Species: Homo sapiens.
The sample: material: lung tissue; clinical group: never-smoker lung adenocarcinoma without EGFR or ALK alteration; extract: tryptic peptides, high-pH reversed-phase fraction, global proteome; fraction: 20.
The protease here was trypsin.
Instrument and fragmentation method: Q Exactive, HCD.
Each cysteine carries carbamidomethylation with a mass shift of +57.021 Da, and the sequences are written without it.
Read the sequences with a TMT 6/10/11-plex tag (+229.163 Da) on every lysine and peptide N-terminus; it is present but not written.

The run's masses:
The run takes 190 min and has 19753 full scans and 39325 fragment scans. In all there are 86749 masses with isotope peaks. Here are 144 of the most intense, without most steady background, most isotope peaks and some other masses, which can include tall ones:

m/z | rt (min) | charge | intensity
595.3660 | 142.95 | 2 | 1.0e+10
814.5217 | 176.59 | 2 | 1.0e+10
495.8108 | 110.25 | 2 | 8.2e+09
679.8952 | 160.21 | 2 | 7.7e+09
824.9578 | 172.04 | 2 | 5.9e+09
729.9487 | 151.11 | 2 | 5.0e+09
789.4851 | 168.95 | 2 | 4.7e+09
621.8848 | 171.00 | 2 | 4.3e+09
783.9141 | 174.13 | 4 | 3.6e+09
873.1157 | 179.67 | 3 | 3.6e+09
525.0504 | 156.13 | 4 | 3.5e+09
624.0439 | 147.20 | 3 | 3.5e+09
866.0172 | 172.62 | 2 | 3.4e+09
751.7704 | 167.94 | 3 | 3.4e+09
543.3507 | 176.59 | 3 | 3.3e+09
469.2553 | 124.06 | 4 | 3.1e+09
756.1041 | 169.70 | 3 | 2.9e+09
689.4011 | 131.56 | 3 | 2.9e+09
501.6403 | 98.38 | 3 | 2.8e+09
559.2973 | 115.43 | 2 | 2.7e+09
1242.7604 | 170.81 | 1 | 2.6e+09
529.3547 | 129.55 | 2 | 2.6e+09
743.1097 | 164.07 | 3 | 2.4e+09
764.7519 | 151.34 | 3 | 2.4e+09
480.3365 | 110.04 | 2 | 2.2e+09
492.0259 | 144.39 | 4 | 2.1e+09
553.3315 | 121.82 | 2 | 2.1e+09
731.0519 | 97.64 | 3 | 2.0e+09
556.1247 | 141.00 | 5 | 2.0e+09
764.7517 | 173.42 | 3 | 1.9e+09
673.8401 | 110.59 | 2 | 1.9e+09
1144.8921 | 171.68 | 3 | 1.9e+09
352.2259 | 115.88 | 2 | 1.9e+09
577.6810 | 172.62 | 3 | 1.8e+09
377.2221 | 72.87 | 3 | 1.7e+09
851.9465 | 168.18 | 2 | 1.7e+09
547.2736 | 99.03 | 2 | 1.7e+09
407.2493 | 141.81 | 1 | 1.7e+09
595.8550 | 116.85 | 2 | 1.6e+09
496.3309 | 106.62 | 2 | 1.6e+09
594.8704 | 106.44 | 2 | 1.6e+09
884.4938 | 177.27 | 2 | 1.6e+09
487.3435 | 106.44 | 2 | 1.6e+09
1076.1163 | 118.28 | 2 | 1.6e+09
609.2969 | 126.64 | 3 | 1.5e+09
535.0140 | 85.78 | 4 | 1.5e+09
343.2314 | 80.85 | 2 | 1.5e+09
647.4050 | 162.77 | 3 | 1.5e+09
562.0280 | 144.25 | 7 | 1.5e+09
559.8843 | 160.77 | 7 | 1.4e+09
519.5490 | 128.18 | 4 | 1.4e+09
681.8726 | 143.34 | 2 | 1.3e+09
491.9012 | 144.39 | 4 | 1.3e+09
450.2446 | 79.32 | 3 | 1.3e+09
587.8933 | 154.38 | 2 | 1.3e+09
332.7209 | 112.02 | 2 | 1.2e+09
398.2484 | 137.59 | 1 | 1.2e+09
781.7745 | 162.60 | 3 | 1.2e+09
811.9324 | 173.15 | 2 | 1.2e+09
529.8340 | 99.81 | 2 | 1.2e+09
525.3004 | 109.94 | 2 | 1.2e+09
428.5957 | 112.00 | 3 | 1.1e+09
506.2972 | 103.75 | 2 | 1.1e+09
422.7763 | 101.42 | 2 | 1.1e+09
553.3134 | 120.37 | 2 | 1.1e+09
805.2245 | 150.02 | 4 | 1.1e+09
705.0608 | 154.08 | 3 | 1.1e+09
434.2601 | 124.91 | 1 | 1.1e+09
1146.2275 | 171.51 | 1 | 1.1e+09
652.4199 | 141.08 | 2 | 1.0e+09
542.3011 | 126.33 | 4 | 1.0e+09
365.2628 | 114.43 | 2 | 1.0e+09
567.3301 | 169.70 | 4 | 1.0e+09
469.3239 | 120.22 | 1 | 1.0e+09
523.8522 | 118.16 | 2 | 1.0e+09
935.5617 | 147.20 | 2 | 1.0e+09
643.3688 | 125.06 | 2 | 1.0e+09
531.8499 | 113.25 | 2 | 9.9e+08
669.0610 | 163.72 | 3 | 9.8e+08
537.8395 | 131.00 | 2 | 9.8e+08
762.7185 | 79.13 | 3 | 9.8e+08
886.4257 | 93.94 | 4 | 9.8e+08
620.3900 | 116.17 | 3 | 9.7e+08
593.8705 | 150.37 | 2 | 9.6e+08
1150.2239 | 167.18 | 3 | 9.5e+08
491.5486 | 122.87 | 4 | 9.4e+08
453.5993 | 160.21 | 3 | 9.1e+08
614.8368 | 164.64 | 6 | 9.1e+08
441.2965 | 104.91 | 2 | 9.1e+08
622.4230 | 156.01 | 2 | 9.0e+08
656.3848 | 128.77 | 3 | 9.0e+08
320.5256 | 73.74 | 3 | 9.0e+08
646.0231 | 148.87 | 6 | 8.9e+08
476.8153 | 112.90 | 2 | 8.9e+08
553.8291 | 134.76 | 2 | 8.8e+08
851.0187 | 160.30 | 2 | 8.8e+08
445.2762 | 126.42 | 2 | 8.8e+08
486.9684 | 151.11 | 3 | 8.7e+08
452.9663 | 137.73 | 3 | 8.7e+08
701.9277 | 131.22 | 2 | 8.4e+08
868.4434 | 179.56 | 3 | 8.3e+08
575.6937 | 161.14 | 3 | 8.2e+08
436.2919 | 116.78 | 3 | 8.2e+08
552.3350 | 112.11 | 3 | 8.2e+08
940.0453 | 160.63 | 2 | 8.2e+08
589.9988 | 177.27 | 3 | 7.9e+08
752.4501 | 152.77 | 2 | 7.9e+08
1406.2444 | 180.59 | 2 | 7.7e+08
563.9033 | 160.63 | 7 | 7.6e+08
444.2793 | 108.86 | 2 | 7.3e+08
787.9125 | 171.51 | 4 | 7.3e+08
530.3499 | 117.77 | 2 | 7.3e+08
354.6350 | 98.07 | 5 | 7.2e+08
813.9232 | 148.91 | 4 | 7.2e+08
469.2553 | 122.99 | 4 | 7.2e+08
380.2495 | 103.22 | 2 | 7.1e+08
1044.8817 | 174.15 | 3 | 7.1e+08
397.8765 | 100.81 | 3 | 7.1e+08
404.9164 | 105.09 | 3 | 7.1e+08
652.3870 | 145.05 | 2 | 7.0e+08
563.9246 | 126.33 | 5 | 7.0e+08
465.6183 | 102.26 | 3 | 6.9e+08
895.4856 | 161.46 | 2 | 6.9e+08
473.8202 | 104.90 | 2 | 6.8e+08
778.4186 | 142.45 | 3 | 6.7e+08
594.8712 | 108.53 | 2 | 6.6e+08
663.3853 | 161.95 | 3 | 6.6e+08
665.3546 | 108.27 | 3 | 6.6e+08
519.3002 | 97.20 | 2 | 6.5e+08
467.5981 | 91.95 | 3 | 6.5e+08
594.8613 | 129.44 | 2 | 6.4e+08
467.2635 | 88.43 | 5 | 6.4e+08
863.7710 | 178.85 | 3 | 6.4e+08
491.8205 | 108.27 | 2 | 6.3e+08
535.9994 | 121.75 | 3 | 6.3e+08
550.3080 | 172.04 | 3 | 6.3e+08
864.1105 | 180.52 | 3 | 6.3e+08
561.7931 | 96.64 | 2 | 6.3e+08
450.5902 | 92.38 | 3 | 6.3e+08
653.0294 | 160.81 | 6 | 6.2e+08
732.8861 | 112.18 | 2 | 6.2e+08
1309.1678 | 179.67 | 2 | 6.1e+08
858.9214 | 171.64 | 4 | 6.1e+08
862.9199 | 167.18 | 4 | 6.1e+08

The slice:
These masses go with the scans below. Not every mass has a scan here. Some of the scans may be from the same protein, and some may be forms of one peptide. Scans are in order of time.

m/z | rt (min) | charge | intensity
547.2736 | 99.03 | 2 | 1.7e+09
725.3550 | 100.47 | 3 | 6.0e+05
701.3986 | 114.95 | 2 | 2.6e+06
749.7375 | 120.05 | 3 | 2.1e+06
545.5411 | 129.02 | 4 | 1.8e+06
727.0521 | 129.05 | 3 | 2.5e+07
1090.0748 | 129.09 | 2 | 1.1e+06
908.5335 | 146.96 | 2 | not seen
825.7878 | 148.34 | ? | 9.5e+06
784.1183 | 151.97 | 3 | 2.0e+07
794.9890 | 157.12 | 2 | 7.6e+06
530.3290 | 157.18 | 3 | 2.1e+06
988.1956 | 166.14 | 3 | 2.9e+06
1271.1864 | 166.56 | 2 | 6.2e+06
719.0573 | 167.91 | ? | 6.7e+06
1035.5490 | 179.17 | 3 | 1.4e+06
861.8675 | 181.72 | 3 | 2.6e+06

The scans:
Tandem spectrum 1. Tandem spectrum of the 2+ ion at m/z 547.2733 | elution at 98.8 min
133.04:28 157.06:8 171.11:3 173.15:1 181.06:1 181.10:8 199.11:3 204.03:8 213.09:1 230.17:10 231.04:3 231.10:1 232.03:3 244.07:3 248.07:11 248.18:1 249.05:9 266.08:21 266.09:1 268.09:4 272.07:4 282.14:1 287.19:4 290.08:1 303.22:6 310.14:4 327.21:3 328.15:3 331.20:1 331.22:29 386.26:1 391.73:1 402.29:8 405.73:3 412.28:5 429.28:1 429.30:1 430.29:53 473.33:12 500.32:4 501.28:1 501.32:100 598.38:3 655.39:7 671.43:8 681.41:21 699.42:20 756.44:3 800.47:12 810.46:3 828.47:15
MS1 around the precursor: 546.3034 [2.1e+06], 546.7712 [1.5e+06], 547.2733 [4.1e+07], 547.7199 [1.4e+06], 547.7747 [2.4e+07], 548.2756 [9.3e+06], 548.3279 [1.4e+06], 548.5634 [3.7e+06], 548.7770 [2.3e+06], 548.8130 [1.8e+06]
Proposed peptide: TVAPTECS
Probability correct: 99%
Matched peaks: 501.32 (b3) | 430.29 (b2) | 331.22 (b1) | 133.04 (immonium C(cam)) | 266.08 (y2) | 681.41 (b5-H2O) | 699.42 (b5) | 828.47 (b6) | 473.33 (a3) | 800.47 (a6) | 248.07 (y2-H2O) | 230.17 (intact tag) | 671.43 (a5) | 402.29 (a2) | 181.10 (int PT-H2O) | 303.22 (a1) | 412.28 (b2-H2O) | 310.14 (int PTE-H2O) | 272.07 (int EC-H2O) | 598.38 (b4) | 810.46 (b6-H2O) | 171.11 (int VA) | 328.15 (int PTE) | 199.11 (int PT) | 290.08 (int EC) | 231.10 (int TE) | 213.09 (int TE-H2O)

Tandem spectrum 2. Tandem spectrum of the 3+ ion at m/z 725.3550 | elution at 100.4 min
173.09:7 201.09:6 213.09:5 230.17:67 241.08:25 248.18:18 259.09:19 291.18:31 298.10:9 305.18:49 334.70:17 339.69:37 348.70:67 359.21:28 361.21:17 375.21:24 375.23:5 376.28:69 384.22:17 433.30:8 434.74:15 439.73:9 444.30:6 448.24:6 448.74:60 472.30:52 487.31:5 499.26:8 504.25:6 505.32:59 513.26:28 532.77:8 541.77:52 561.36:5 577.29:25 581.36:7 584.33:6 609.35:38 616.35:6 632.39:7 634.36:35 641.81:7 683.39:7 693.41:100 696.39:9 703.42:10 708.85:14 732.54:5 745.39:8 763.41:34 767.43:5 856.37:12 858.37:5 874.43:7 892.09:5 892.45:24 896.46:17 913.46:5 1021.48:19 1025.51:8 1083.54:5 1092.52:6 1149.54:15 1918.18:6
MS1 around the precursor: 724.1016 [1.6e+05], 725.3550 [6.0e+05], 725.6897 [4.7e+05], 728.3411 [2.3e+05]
Proposed peptide: ELHSAEEGAEEEEEK
Probability correct: 99%
Matched peaks: 376.28 (y1) | 348.70 (b4^2+) | 230.17 (intact tag) | 448.74 (b6^2+) | 505.32 (y2) | 541.77 (b8^2+) | 472.30 (b2) | 305.18 (b3^2+) | 609.35 (b3) | 339.69 (b4-H2O^2+) | 634.36 (y3) | 763.41 (y4) | 513.26 (b7^2+) | 359.21 (b1) | 577.29 (b9^2+) | 241.08 (int EE-H2O) | 375.21 (b5-H2O^2+) | 892.45 (y5) | 259.09 (int EE) | 1021.48 (y6) | 896.46 (b6) | 384.22 (b5^2+) | 1149.54 (y8) | 439.73 (b6-H2O^2+) | 696.39 (b4) | 745.39 (y4-H2O) | 1025.51 (b7) | 532.77 (b8-H2O^2+) | 641.81 (b10^2+) | 874.43 (y5-H2O) | 581.36 (a3) | 173.09 (int AE-CO) | 201.09 (int AE) | 444.30 (a2) | 1092.52 (y7) | 616.35 (y3-H2O) | 504.25 (b7-H2O^2+) | 767.43 (b5) | 487.31 (y2-H2O)

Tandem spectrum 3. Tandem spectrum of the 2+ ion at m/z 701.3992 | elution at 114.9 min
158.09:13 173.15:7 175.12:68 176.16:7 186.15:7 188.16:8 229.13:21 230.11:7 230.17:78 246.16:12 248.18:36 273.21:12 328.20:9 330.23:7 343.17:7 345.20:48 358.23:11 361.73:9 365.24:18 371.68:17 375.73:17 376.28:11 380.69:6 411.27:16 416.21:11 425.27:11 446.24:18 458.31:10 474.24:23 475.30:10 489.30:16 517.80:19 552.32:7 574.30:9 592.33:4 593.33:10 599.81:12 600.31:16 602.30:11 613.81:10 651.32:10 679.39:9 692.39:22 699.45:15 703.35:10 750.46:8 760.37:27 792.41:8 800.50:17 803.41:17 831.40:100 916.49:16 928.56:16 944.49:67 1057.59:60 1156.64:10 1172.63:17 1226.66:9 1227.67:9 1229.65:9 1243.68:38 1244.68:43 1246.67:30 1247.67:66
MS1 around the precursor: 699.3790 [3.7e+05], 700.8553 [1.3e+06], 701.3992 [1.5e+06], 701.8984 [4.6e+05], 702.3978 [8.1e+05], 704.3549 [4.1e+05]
Proposed peptide: DEQTGAIIVAR
Probability correct: 99%
Matched peaks: 831.40 (b6) | 230.17 (intact tag) | 175.12 (y1) | 944.49 (b7) | 345.20 (b1) | 760.37 (b5) | 474.24 (b2) | 692.39 (precursor-H2O^2+) | 229.13 (y2-NH3) | 446.24 (a2) | 800.50 (y8) | 803.41 (a6) | 916.49 (a7) | 928.56 (y9) | 699.45 (y7) | 158.09 (y1-NH3) | 246.16 (y2) | 602.30 (b3) | 458.31 (y4) | 1156.64 (b9) | 703.35 (b4) | 1227.67 (b10) | 328.20 (y3-NH3) | 574.30 (a3) | 230.11 (int QT)

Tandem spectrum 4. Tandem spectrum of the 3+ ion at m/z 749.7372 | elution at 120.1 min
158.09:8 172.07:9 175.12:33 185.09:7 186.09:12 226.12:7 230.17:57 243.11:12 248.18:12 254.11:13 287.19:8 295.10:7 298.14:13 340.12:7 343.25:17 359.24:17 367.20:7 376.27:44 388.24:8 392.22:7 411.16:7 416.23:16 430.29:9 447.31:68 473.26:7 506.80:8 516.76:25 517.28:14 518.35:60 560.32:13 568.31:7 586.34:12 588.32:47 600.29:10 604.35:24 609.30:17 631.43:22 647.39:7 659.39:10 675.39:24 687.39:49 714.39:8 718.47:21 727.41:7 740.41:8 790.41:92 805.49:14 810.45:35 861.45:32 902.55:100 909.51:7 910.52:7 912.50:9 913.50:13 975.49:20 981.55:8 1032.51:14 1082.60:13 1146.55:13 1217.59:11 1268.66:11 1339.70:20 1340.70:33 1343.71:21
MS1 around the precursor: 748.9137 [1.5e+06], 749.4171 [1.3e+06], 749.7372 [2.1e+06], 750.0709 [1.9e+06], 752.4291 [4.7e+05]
Proposed peptide: LSSSADANGNAQPSSLAAK
Probability correct: 99%
Matched peaks: 902.55 (y7) | 790.41 (b6) | 447.31 (y2) | 518.35 (y3) | 230.17 (intact tag) | 376.27 (y1) | 861.45 (b7) | 604.35 (b4) | 675.39 (b5) | 631.43 (y4) | 718.47 (y5) | 975.49 (b8) | 343.25 (b1) | 805.49 (y6) | 1032.51 (b9) | 1146.55 (b10) | 243.11 (int ANG) | 186.09 (int AN) | 586.34 (b4-H2O) | 1217.59 (b11) | 172.07 (int NG) | 430.29 (b2) | 158.09 (int AN-CO) | 506.80 (y8-H2O^2+) | 226.12 (int QP) | 647.39 (a5) | 185.09 (int PS)

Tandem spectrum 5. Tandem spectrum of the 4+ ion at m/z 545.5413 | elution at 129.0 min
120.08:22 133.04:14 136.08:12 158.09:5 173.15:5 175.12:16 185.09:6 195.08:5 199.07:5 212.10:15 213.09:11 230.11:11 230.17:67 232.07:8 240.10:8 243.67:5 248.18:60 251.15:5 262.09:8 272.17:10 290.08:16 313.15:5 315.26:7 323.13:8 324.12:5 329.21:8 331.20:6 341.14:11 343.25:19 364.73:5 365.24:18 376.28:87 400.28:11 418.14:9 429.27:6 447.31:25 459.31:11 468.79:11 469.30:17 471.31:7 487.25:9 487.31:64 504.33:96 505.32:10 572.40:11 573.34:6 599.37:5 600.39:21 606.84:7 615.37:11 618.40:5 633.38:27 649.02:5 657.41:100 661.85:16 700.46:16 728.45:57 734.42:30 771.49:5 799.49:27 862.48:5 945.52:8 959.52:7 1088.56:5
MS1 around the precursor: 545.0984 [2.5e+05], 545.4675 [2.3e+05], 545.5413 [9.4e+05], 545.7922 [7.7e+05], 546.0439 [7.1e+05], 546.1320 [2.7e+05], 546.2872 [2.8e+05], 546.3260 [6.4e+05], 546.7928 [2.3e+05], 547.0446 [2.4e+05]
Proposed peptide: LGSLGAACEQTQTEGAK
Probability correct: 99%
Matched peaks: 657.41 (b5) | 504.33 (y3) | 376.28 (y1) | 230.17 (intact tag) | 487.31 (b3) | 728.45 (b6) | 734.42 (y5) | 799.49 (b7) | 633.38 (y4) | 447.31 (y2) | 600.39 (b4) | 343.25 (b1) | 469.30 (b3-H2O) | 700.46 (a6) | 290.08 (int CE) | 212.10 (int QT-H2O) | 133.04 (immonium C(cam)) | 572.40 (a4) | 615.37 (y4-H2O) | 400.28 (b2) | 230.11 (int QT) | 459.31 (a3) | 418.14 (int CEQ) | 262.09 (int CE-CO) | 232.07 (int AC) | 945.52 (y7-H2O) | 959.52 (b8) | 315.26 (a1) | 862.48 (y6) | 1088.56 (b9) | 771.49 (a7)

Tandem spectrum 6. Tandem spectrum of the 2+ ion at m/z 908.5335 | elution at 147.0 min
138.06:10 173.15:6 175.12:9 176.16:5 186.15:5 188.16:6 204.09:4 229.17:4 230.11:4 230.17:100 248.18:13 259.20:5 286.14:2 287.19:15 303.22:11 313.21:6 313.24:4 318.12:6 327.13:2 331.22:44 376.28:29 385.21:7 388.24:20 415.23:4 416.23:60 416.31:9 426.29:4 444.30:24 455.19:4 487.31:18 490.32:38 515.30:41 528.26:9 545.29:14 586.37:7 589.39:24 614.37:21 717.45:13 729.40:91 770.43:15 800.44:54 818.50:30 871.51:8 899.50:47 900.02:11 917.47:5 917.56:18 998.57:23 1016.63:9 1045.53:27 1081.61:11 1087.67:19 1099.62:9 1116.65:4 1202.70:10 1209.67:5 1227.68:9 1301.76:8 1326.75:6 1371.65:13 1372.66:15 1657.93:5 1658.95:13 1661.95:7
Proposed peptide: GEVVDAVVTQVNK
Probability correct: 99%
Matched peaks: 230.17 (intact tag) | 729.40 (b5) | 416.23 (b2) | 800.44 (b6) | 899.50 (b7) | 515.30 (b3) | 490.32 (y2) | 818.50 (y5) | 376.28 (y1) | 589.39 (y3) | 998.57 (b8) | 614.37 (b4) | 388.24 (a2) | 1087.67 (y8) | 917.56 (y6) | 487.31 (a3) | 287.19 (b1) | 717.45 (y4) | 900.02 (precursor-NH3^2+) | 1081.61 (b9-H2O) | 1202.70 (y9) | 1227.68 (b10) | 1016.63 (y7) | 1099.62 (b9) | 871.51 (a7) | 1301.76 (y10) | 586.37 (a4) | 385.21 (int VVDA) | 1326.75 (b11) | 259.20 (a1) | 1209.67 (b10-H2O) | 230.11 (int TQ) | 286.14 (int VDA)

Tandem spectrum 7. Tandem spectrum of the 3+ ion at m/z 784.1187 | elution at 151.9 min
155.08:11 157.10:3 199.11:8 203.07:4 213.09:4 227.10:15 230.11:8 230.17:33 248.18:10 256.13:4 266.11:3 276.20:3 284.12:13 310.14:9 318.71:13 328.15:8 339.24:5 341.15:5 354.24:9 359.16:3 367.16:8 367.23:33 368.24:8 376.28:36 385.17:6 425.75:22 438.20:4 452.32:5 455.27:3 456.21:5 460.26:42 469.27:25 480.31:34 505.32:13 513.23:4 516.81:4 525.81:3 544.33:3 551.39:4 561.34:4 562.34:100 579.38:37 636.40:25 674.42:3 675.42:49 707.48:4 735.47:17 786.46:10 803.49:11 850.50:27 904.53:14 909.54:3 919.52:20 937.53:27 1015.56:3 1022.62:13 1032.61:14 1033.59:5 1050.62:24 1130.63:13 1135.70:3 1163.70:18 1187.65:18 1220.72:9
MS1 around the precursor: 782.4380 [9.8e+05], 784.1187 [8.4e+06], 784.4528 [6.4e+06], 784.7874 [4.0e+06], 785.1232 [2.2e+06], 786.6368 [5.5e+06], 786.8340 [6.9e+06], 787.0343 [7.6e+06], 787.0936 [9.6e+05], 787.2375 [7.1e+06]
Proposed peptide: HLVGVDSLIGPETQIGEK
Probability correct: 99%
Matched peaks: 562.34 (y3) | 675.42 (y4) | 460.26 (b7-H2O^2+) | 579.38 (b3) | 376.28 (y1) | 480.31 (b2) | 367.23 (b1) | 230.17 (intact tag) | 850.50 (b6) | 937.53 (b7) | 636.40 (b4) | 469.27 (b7^2+) | 1050.62 (b8) | 425.75 (b6^2+) | 919.52 (b7-H2O) | 1187.65 (y9) | 1163.70 (b9) | 735.47 (b5) | 227.10 (int PE) | 904.53 (y6) | 1032.61 (b8-H2O) | 1130.63 (y8) | 1022.62 (a8) | 284.12 (int GPE) | 318.71 (b4^2+) | 505.32 (y2) | 803.49 (y5) | 155.08 (int GP) | 786.46 (y5-NH3) | 1220.72 (b10) | 310.14 (int PET-H2O) | 199.11 (int PE-CO) | 368.24 (b5^2+) | 230.11 (int TQ) | 328.15 (int PET) | 385.17 (int GPET) | 456.21 (int PETQ) | 341.15 (int ETQ-H2O) | 452.32 (a2) | 339.24 (a1) | 707.48 (a5) | 516.81 (b8-H2O^2+) | 203.07 (int DS) | 551.39 (a3) | 1135.70 (a9) | 544.33 (y3-H2O) | 909.54 (a7) | 359.16 (int ETQ) | 157.10 (int VG) | 266.11 (int GPE-H2O) | 525.81 (b8^2+) | 1015.56 (y7-H2O)

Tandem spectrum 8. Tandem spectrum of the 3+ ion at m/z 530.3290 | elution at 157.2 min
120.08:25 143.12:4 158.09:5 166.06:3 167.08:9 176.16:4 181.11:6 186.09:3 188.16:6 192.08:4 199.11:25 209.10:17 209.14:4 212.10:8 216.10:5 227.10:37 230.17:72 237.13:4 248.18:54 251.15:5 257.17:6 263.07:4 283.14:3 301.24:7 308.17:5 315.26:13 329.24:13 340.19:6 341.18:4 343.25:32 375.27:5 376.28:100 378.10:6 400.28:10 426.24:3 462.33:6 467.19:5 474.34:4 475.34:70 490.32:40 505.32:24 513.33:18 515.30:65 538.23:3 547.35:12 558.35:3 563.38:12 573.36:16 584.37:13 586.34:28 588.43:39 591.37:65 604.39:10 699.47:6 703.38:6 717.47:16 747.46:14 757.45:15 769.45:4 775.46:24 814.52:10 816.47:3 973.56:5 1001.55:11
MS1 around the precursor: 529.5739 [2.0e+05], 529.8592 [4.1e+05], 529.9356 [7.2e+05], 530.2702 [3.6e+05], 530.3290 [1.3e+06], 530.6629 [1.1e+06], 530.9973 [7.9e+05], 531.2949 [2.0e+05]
Proposed peptide: LFTPSPEIVK
Probability correct: 99%
Matched peaks: 376.28 (y1) | 230.17 (intact tag) | 475.34 (y2) | 591.37 (b3) | 490.32 (b2) | 588.43 (y3) | 227.10 (int PE) | 343.25 (b1) | 199.11 (int TP) | 120.08 (immonium F) | 775.46 (b5) | 573.36 (b3-H2O) | 717.47 (y4) | 757.45 (b5-H2O) | 747.46 (a5) | 315.26 (a1) | 563.38 (a3) | 1001.55 (b7) | 814.52 (y5) | 340.19 (int PEI) | 462.33 (a2) | 973.56 (a7)

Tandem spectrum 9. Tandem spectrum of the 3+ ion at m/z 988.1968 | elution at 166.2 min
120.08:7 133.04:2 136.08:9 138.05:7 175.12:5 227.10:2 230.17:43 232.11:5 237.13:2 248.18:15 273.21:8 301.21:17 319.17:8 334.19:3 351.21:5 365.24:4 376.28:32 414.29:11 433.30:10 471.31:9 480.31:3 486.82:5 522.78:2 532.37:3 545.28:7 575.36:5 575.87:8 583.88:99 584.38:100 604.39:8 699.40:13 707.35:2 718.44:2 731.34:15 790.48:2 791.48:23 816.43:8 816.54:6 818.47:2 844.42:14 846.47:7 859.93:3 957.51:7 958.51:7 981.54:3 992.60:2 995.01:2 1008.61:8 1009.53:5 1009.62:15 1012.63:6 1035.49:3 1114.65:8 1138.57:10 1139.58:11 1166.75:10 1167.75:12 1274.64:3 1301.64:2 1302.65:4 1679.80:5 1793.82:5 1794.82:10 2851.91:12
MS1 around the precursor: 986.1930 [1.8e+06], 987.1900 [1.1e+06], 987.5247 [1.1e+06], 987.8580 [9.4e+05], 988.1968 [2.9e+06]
Proposed peptide: ALGNNFYEYYVDDPPRIVLDK via the M+3 peak
Probability correct: 99%
Matched peaks: 584.38 (y8^2+ isotope) | 583.88 (y8^2+) | 230.17 (intact tag) | 376.28 (y1) | 301.21 (b1) | 699.40 (b5) | 1167.75 (y8 isotope) | 1139.58 (b8 isotope) | 414.29 (b2) | 1166.75 (y8) | 1794.82 (b13 isotope) | 1138.57 (b8) | 136.08 (immonium Y) | 471.31 (b3) | 273.21 (a1) | 575.87 (y8-NH3^2+ isotope) | 604.39 (y3) | 846.47 (b6) | 120.08 (immonium F) | 816.54 (y5) | 575.36 (y8-NH3^2+) | 486.82 (y6^2+) | 1793.82 (b13) | 351.21 (int PPR) | 1009.53 (b7) | 1302.65 (b9 isotope) | 981.54 (a7) | 1301.64 (b9) | 818.47 (a6)

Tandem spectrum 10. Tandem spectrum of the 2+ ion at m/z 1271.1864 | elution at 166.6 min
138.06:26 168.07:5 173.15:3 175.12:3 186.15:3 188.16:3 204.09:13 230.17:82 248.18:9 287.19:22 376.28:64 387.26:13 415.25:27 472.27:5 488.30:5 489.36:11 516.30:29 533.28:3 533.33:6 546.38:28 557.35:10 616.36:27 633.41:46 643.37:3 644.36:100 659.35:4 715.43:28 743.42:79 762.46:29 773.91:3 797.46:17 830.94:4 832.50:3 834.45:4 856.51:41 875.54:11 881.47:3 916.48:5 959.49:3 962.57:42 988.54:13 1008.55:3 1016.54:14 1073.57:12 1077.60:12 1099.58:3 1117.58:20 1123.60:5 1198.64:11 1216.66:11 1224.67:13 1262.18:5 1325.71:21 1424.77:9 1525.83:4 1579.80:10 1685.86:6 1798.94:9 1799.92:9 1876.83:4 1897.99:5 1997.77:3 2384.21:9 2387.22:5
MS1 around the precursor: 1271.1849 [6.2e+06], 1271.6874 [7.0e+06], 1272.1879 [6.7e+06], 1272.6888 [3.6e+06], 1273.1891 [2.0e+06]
Proposed peptide: GQTQVLCTVTFDSLESGIK
Probability correct: 99%
Matched peaks: 644.36 (b4) | 230.17 (intact tag) | 743.42 (b5) | 376.28 (y1) | 633.41 (y4) | 962.57 (y7) | 856.51 (b6) | 762.46 (y5) | 516.30 (b3) | 546.38 (y3) | 715.43 (a5) | 616.36 (a4) | 415.25 (b2) | 287.19 (b1) | 1325.71 (y10) | 1117.58 (b8) | 1016.54 (b7) | 1224.67 (y9) | 988.54 (a7) | 387.26 (a2) | 1077.60 (y8) | 489.36 (y2) | 875.54 (y6) | 1216.66 (b9) | 1198.64 (b9-H2O) | 1579.80 (b12) | 1798.94 (y14) | 1424.77 (y11) | 1685.86 (y13) | 1262.18 (precursor-H2O^2+) | 488.30 (a3) | 1525.83 (y12) | 1099.58 (b8-H2O)

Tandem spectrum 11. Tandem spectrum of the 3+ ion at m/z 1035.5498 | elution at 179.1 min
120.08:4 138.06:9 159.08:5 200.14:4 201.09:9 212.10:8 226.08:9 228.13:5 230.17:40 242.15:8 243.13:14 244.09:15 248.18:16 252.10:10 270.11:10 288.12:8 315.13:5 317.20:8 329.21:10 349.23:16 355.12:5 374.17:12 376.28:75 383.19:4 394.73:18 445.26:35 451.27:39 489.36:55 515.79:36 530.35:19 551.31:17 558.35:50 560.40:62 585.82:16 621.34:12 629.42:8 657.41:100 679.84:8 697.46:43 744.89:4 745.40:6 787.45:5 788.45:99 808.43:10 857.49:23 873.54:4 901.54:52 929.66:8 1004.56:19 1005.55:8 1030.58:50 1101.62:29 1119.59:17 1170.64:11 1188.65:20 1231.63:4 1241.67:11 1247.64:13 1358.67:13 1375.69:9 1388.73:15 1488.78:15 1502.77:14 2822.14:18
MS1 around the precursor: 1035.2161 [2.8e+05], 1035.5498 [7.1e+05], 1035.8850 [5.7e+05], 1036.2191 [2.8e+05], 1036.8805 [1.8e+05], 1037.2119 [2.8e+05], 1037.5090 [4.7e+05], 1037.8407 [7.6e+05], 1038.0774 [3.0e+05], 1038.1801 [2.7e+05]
Proposed peptide: SQIVMLEASAENILQQDFCHAIK via the M+1 peak
Probability correct: 99%
Matched peaks: 657.41 (b4) | 788.45 (b5) | 376.28 (y1) | 560.40 (y3) | 489.36 (y2) | 901.54 (b6) | 558.35 (b3) | 1030.58 (b7) | 697.46 (y4) | 230.17 (intact tag) | 445.26 (b2) | 1101.62 (b8) | 857.49 (y5) | 1188.65 (b9) | 530.35 (a3) | 1119.59 (y7) | 349.23 (y4^2+) | 1488.78 (y10) | 1388.73 (b11) | 244.09 (int EN) | 1502.77 (b12) | 243.13 (int LE) | 1247.64 (y8) | 1358.67 (y9-NH3) | 374.17 (int MLE) | 1170.64 (b9-H2O) | 1241.67 (b10-H2O) | 270.11 (int EAS-H2O) | 201.09 (int EA) | 226.08 (int EN-H2O) | 1375.69 (y9) | 288.12 (int EAS) | 629.42 (a4) | 679.84 (y9-NH3^2+) | 317.20 (b1) | 242.15 (int QI) | 745.40 (y10^2+ isotope) | 228.13 (int NI) | 315.13 (int AEN) | 159.08 (int AS) | 873.54 (a6) | 744.89 (y10^2+) | 200.14 (int NI-CO) | 120.08 (immonium F)

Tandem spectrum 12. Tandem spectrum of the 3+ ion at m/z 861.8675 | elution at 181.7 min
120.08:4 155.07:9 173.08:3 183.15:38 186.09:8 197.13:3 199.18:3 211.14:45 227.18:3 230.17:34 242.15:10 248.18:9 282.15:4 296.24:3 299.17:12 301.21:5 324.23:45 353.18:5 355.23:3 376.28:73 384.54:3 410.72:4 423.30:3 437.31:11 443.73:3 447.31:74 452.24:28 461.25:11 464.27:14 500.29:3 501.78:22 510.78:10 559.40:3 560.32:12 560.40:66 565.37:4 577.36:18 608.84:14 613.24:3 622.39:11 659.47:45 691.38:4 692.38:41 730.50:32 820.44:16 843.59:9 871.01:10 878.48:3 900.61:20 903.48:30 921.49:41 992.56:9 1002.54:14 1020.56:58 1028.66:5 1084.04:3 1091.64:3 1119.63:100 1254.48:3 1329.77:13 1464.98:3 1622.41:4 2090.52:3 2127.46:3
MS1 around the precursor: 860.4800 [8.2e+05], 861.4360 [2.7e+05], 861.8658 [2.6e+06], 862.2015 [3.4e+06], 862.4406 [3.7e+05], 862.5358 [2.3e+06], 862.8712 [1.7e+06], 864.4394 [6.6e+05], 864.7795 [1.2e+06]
Proposed peptide: AYLDQTVVPILLQGLAVLAK
Probability correct: 99%
Matched peaks: 1119.63 (b8) | 447.31 (y2) | 376.28 (y1) | 560.40 (y3) | 1020.56 (b7) | 211.14 (int PI) | 659.47 (y4) | 324.23 (int PIL) | 921.49 (b6) | 692.38 (b4) | 183.15 (int PI-CO) | 230.17 (intact tag) | 730.50 (y5) | 903.48 (b6-H2O) | 900.61 (y7) | 577.36 (b3) | 820.44 (b5) | 464.27 (b2) | 1002.54 (b7-H2O) | 1329.77 (b10) | 299.17 (int LQG) | 622.39 (int PILLQG) | 437.31 (int PILL) | 242.15 (int LQ) | 992.56 (a7) | 843.59 (y6) | 186.09 (int QG) | 301.21 (b1) | 1028.66 (y8) | 565.37 (int PILLQ) | 1464.98 (y12) | 199.18 (int IL-CO) | 1091.64 (a8) | 355.23 (int LLQ) | 227.18 (int IL) | 197.13 (int VP) | 423.30 (int VPIL)

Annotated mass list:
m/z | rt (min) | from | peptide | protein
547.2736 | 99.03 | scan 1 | TVAPTECS | IGLC2 (or a close relative)
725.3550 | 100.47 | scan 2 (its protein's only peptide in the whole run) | ELHSAEEGAEEEEEK | DTNB (rests on one peptide)
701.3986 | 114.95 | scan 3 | DEQTGAIIVAR | MPP7
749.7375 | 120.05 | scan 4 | LSSSADANGNAQPSSLAAK | SORBS1
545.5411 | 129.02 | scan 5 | LGSLGAACEQTQTEGAK | C8A
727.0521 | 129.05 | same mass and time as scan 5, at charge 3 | LGSLGAACEQTQTEGAK | C8A
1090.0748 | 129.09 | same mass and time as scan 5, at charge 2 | LGSLGAACEQTQTEGAK | C8A
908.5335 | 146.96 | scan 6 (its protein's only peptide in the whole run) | GEVVDAVVTQVNK | POLR2G (rests on one peptide)
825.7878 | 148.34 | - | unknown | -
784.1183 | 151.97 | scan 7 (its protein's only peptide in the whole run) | HLVGVDSLIGPETQIGEK | EIF2B3 (rests on one peptide)
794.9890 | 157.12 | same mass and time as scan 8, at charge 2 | LFTPSPEIVK | PNPT1
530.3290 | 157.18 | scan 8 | LFTPSPEIVK | PNPT1
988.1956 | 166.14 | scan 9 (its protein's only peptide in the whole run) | ALGNNFYEYYVDDPPRIVLDK via the M+3 peak | GCHFR (rests on one peptide)
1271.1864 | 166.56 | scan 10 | GQTQVLCTVTFDSLESGIK | PNPT1
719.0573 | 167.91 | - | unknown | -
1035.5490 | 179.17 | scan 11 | SQIVMLEASAENILQQDFCHAIK via the M+1 peak | PNPT1
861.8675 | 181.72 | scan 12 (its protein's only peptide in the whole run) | AYLDQTVVPILLQGLAVLAK | DPY30 (rests on one peptide)

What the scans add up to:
- Scans 8, 10 and 11: 3 peptides of Polyribonucleotide nucleotidyltransferase 1, mitochondrial (PNPT1, Q8TCS8). These scans cover residues 224-246, 276-285 and 389-407 of its 783 residues.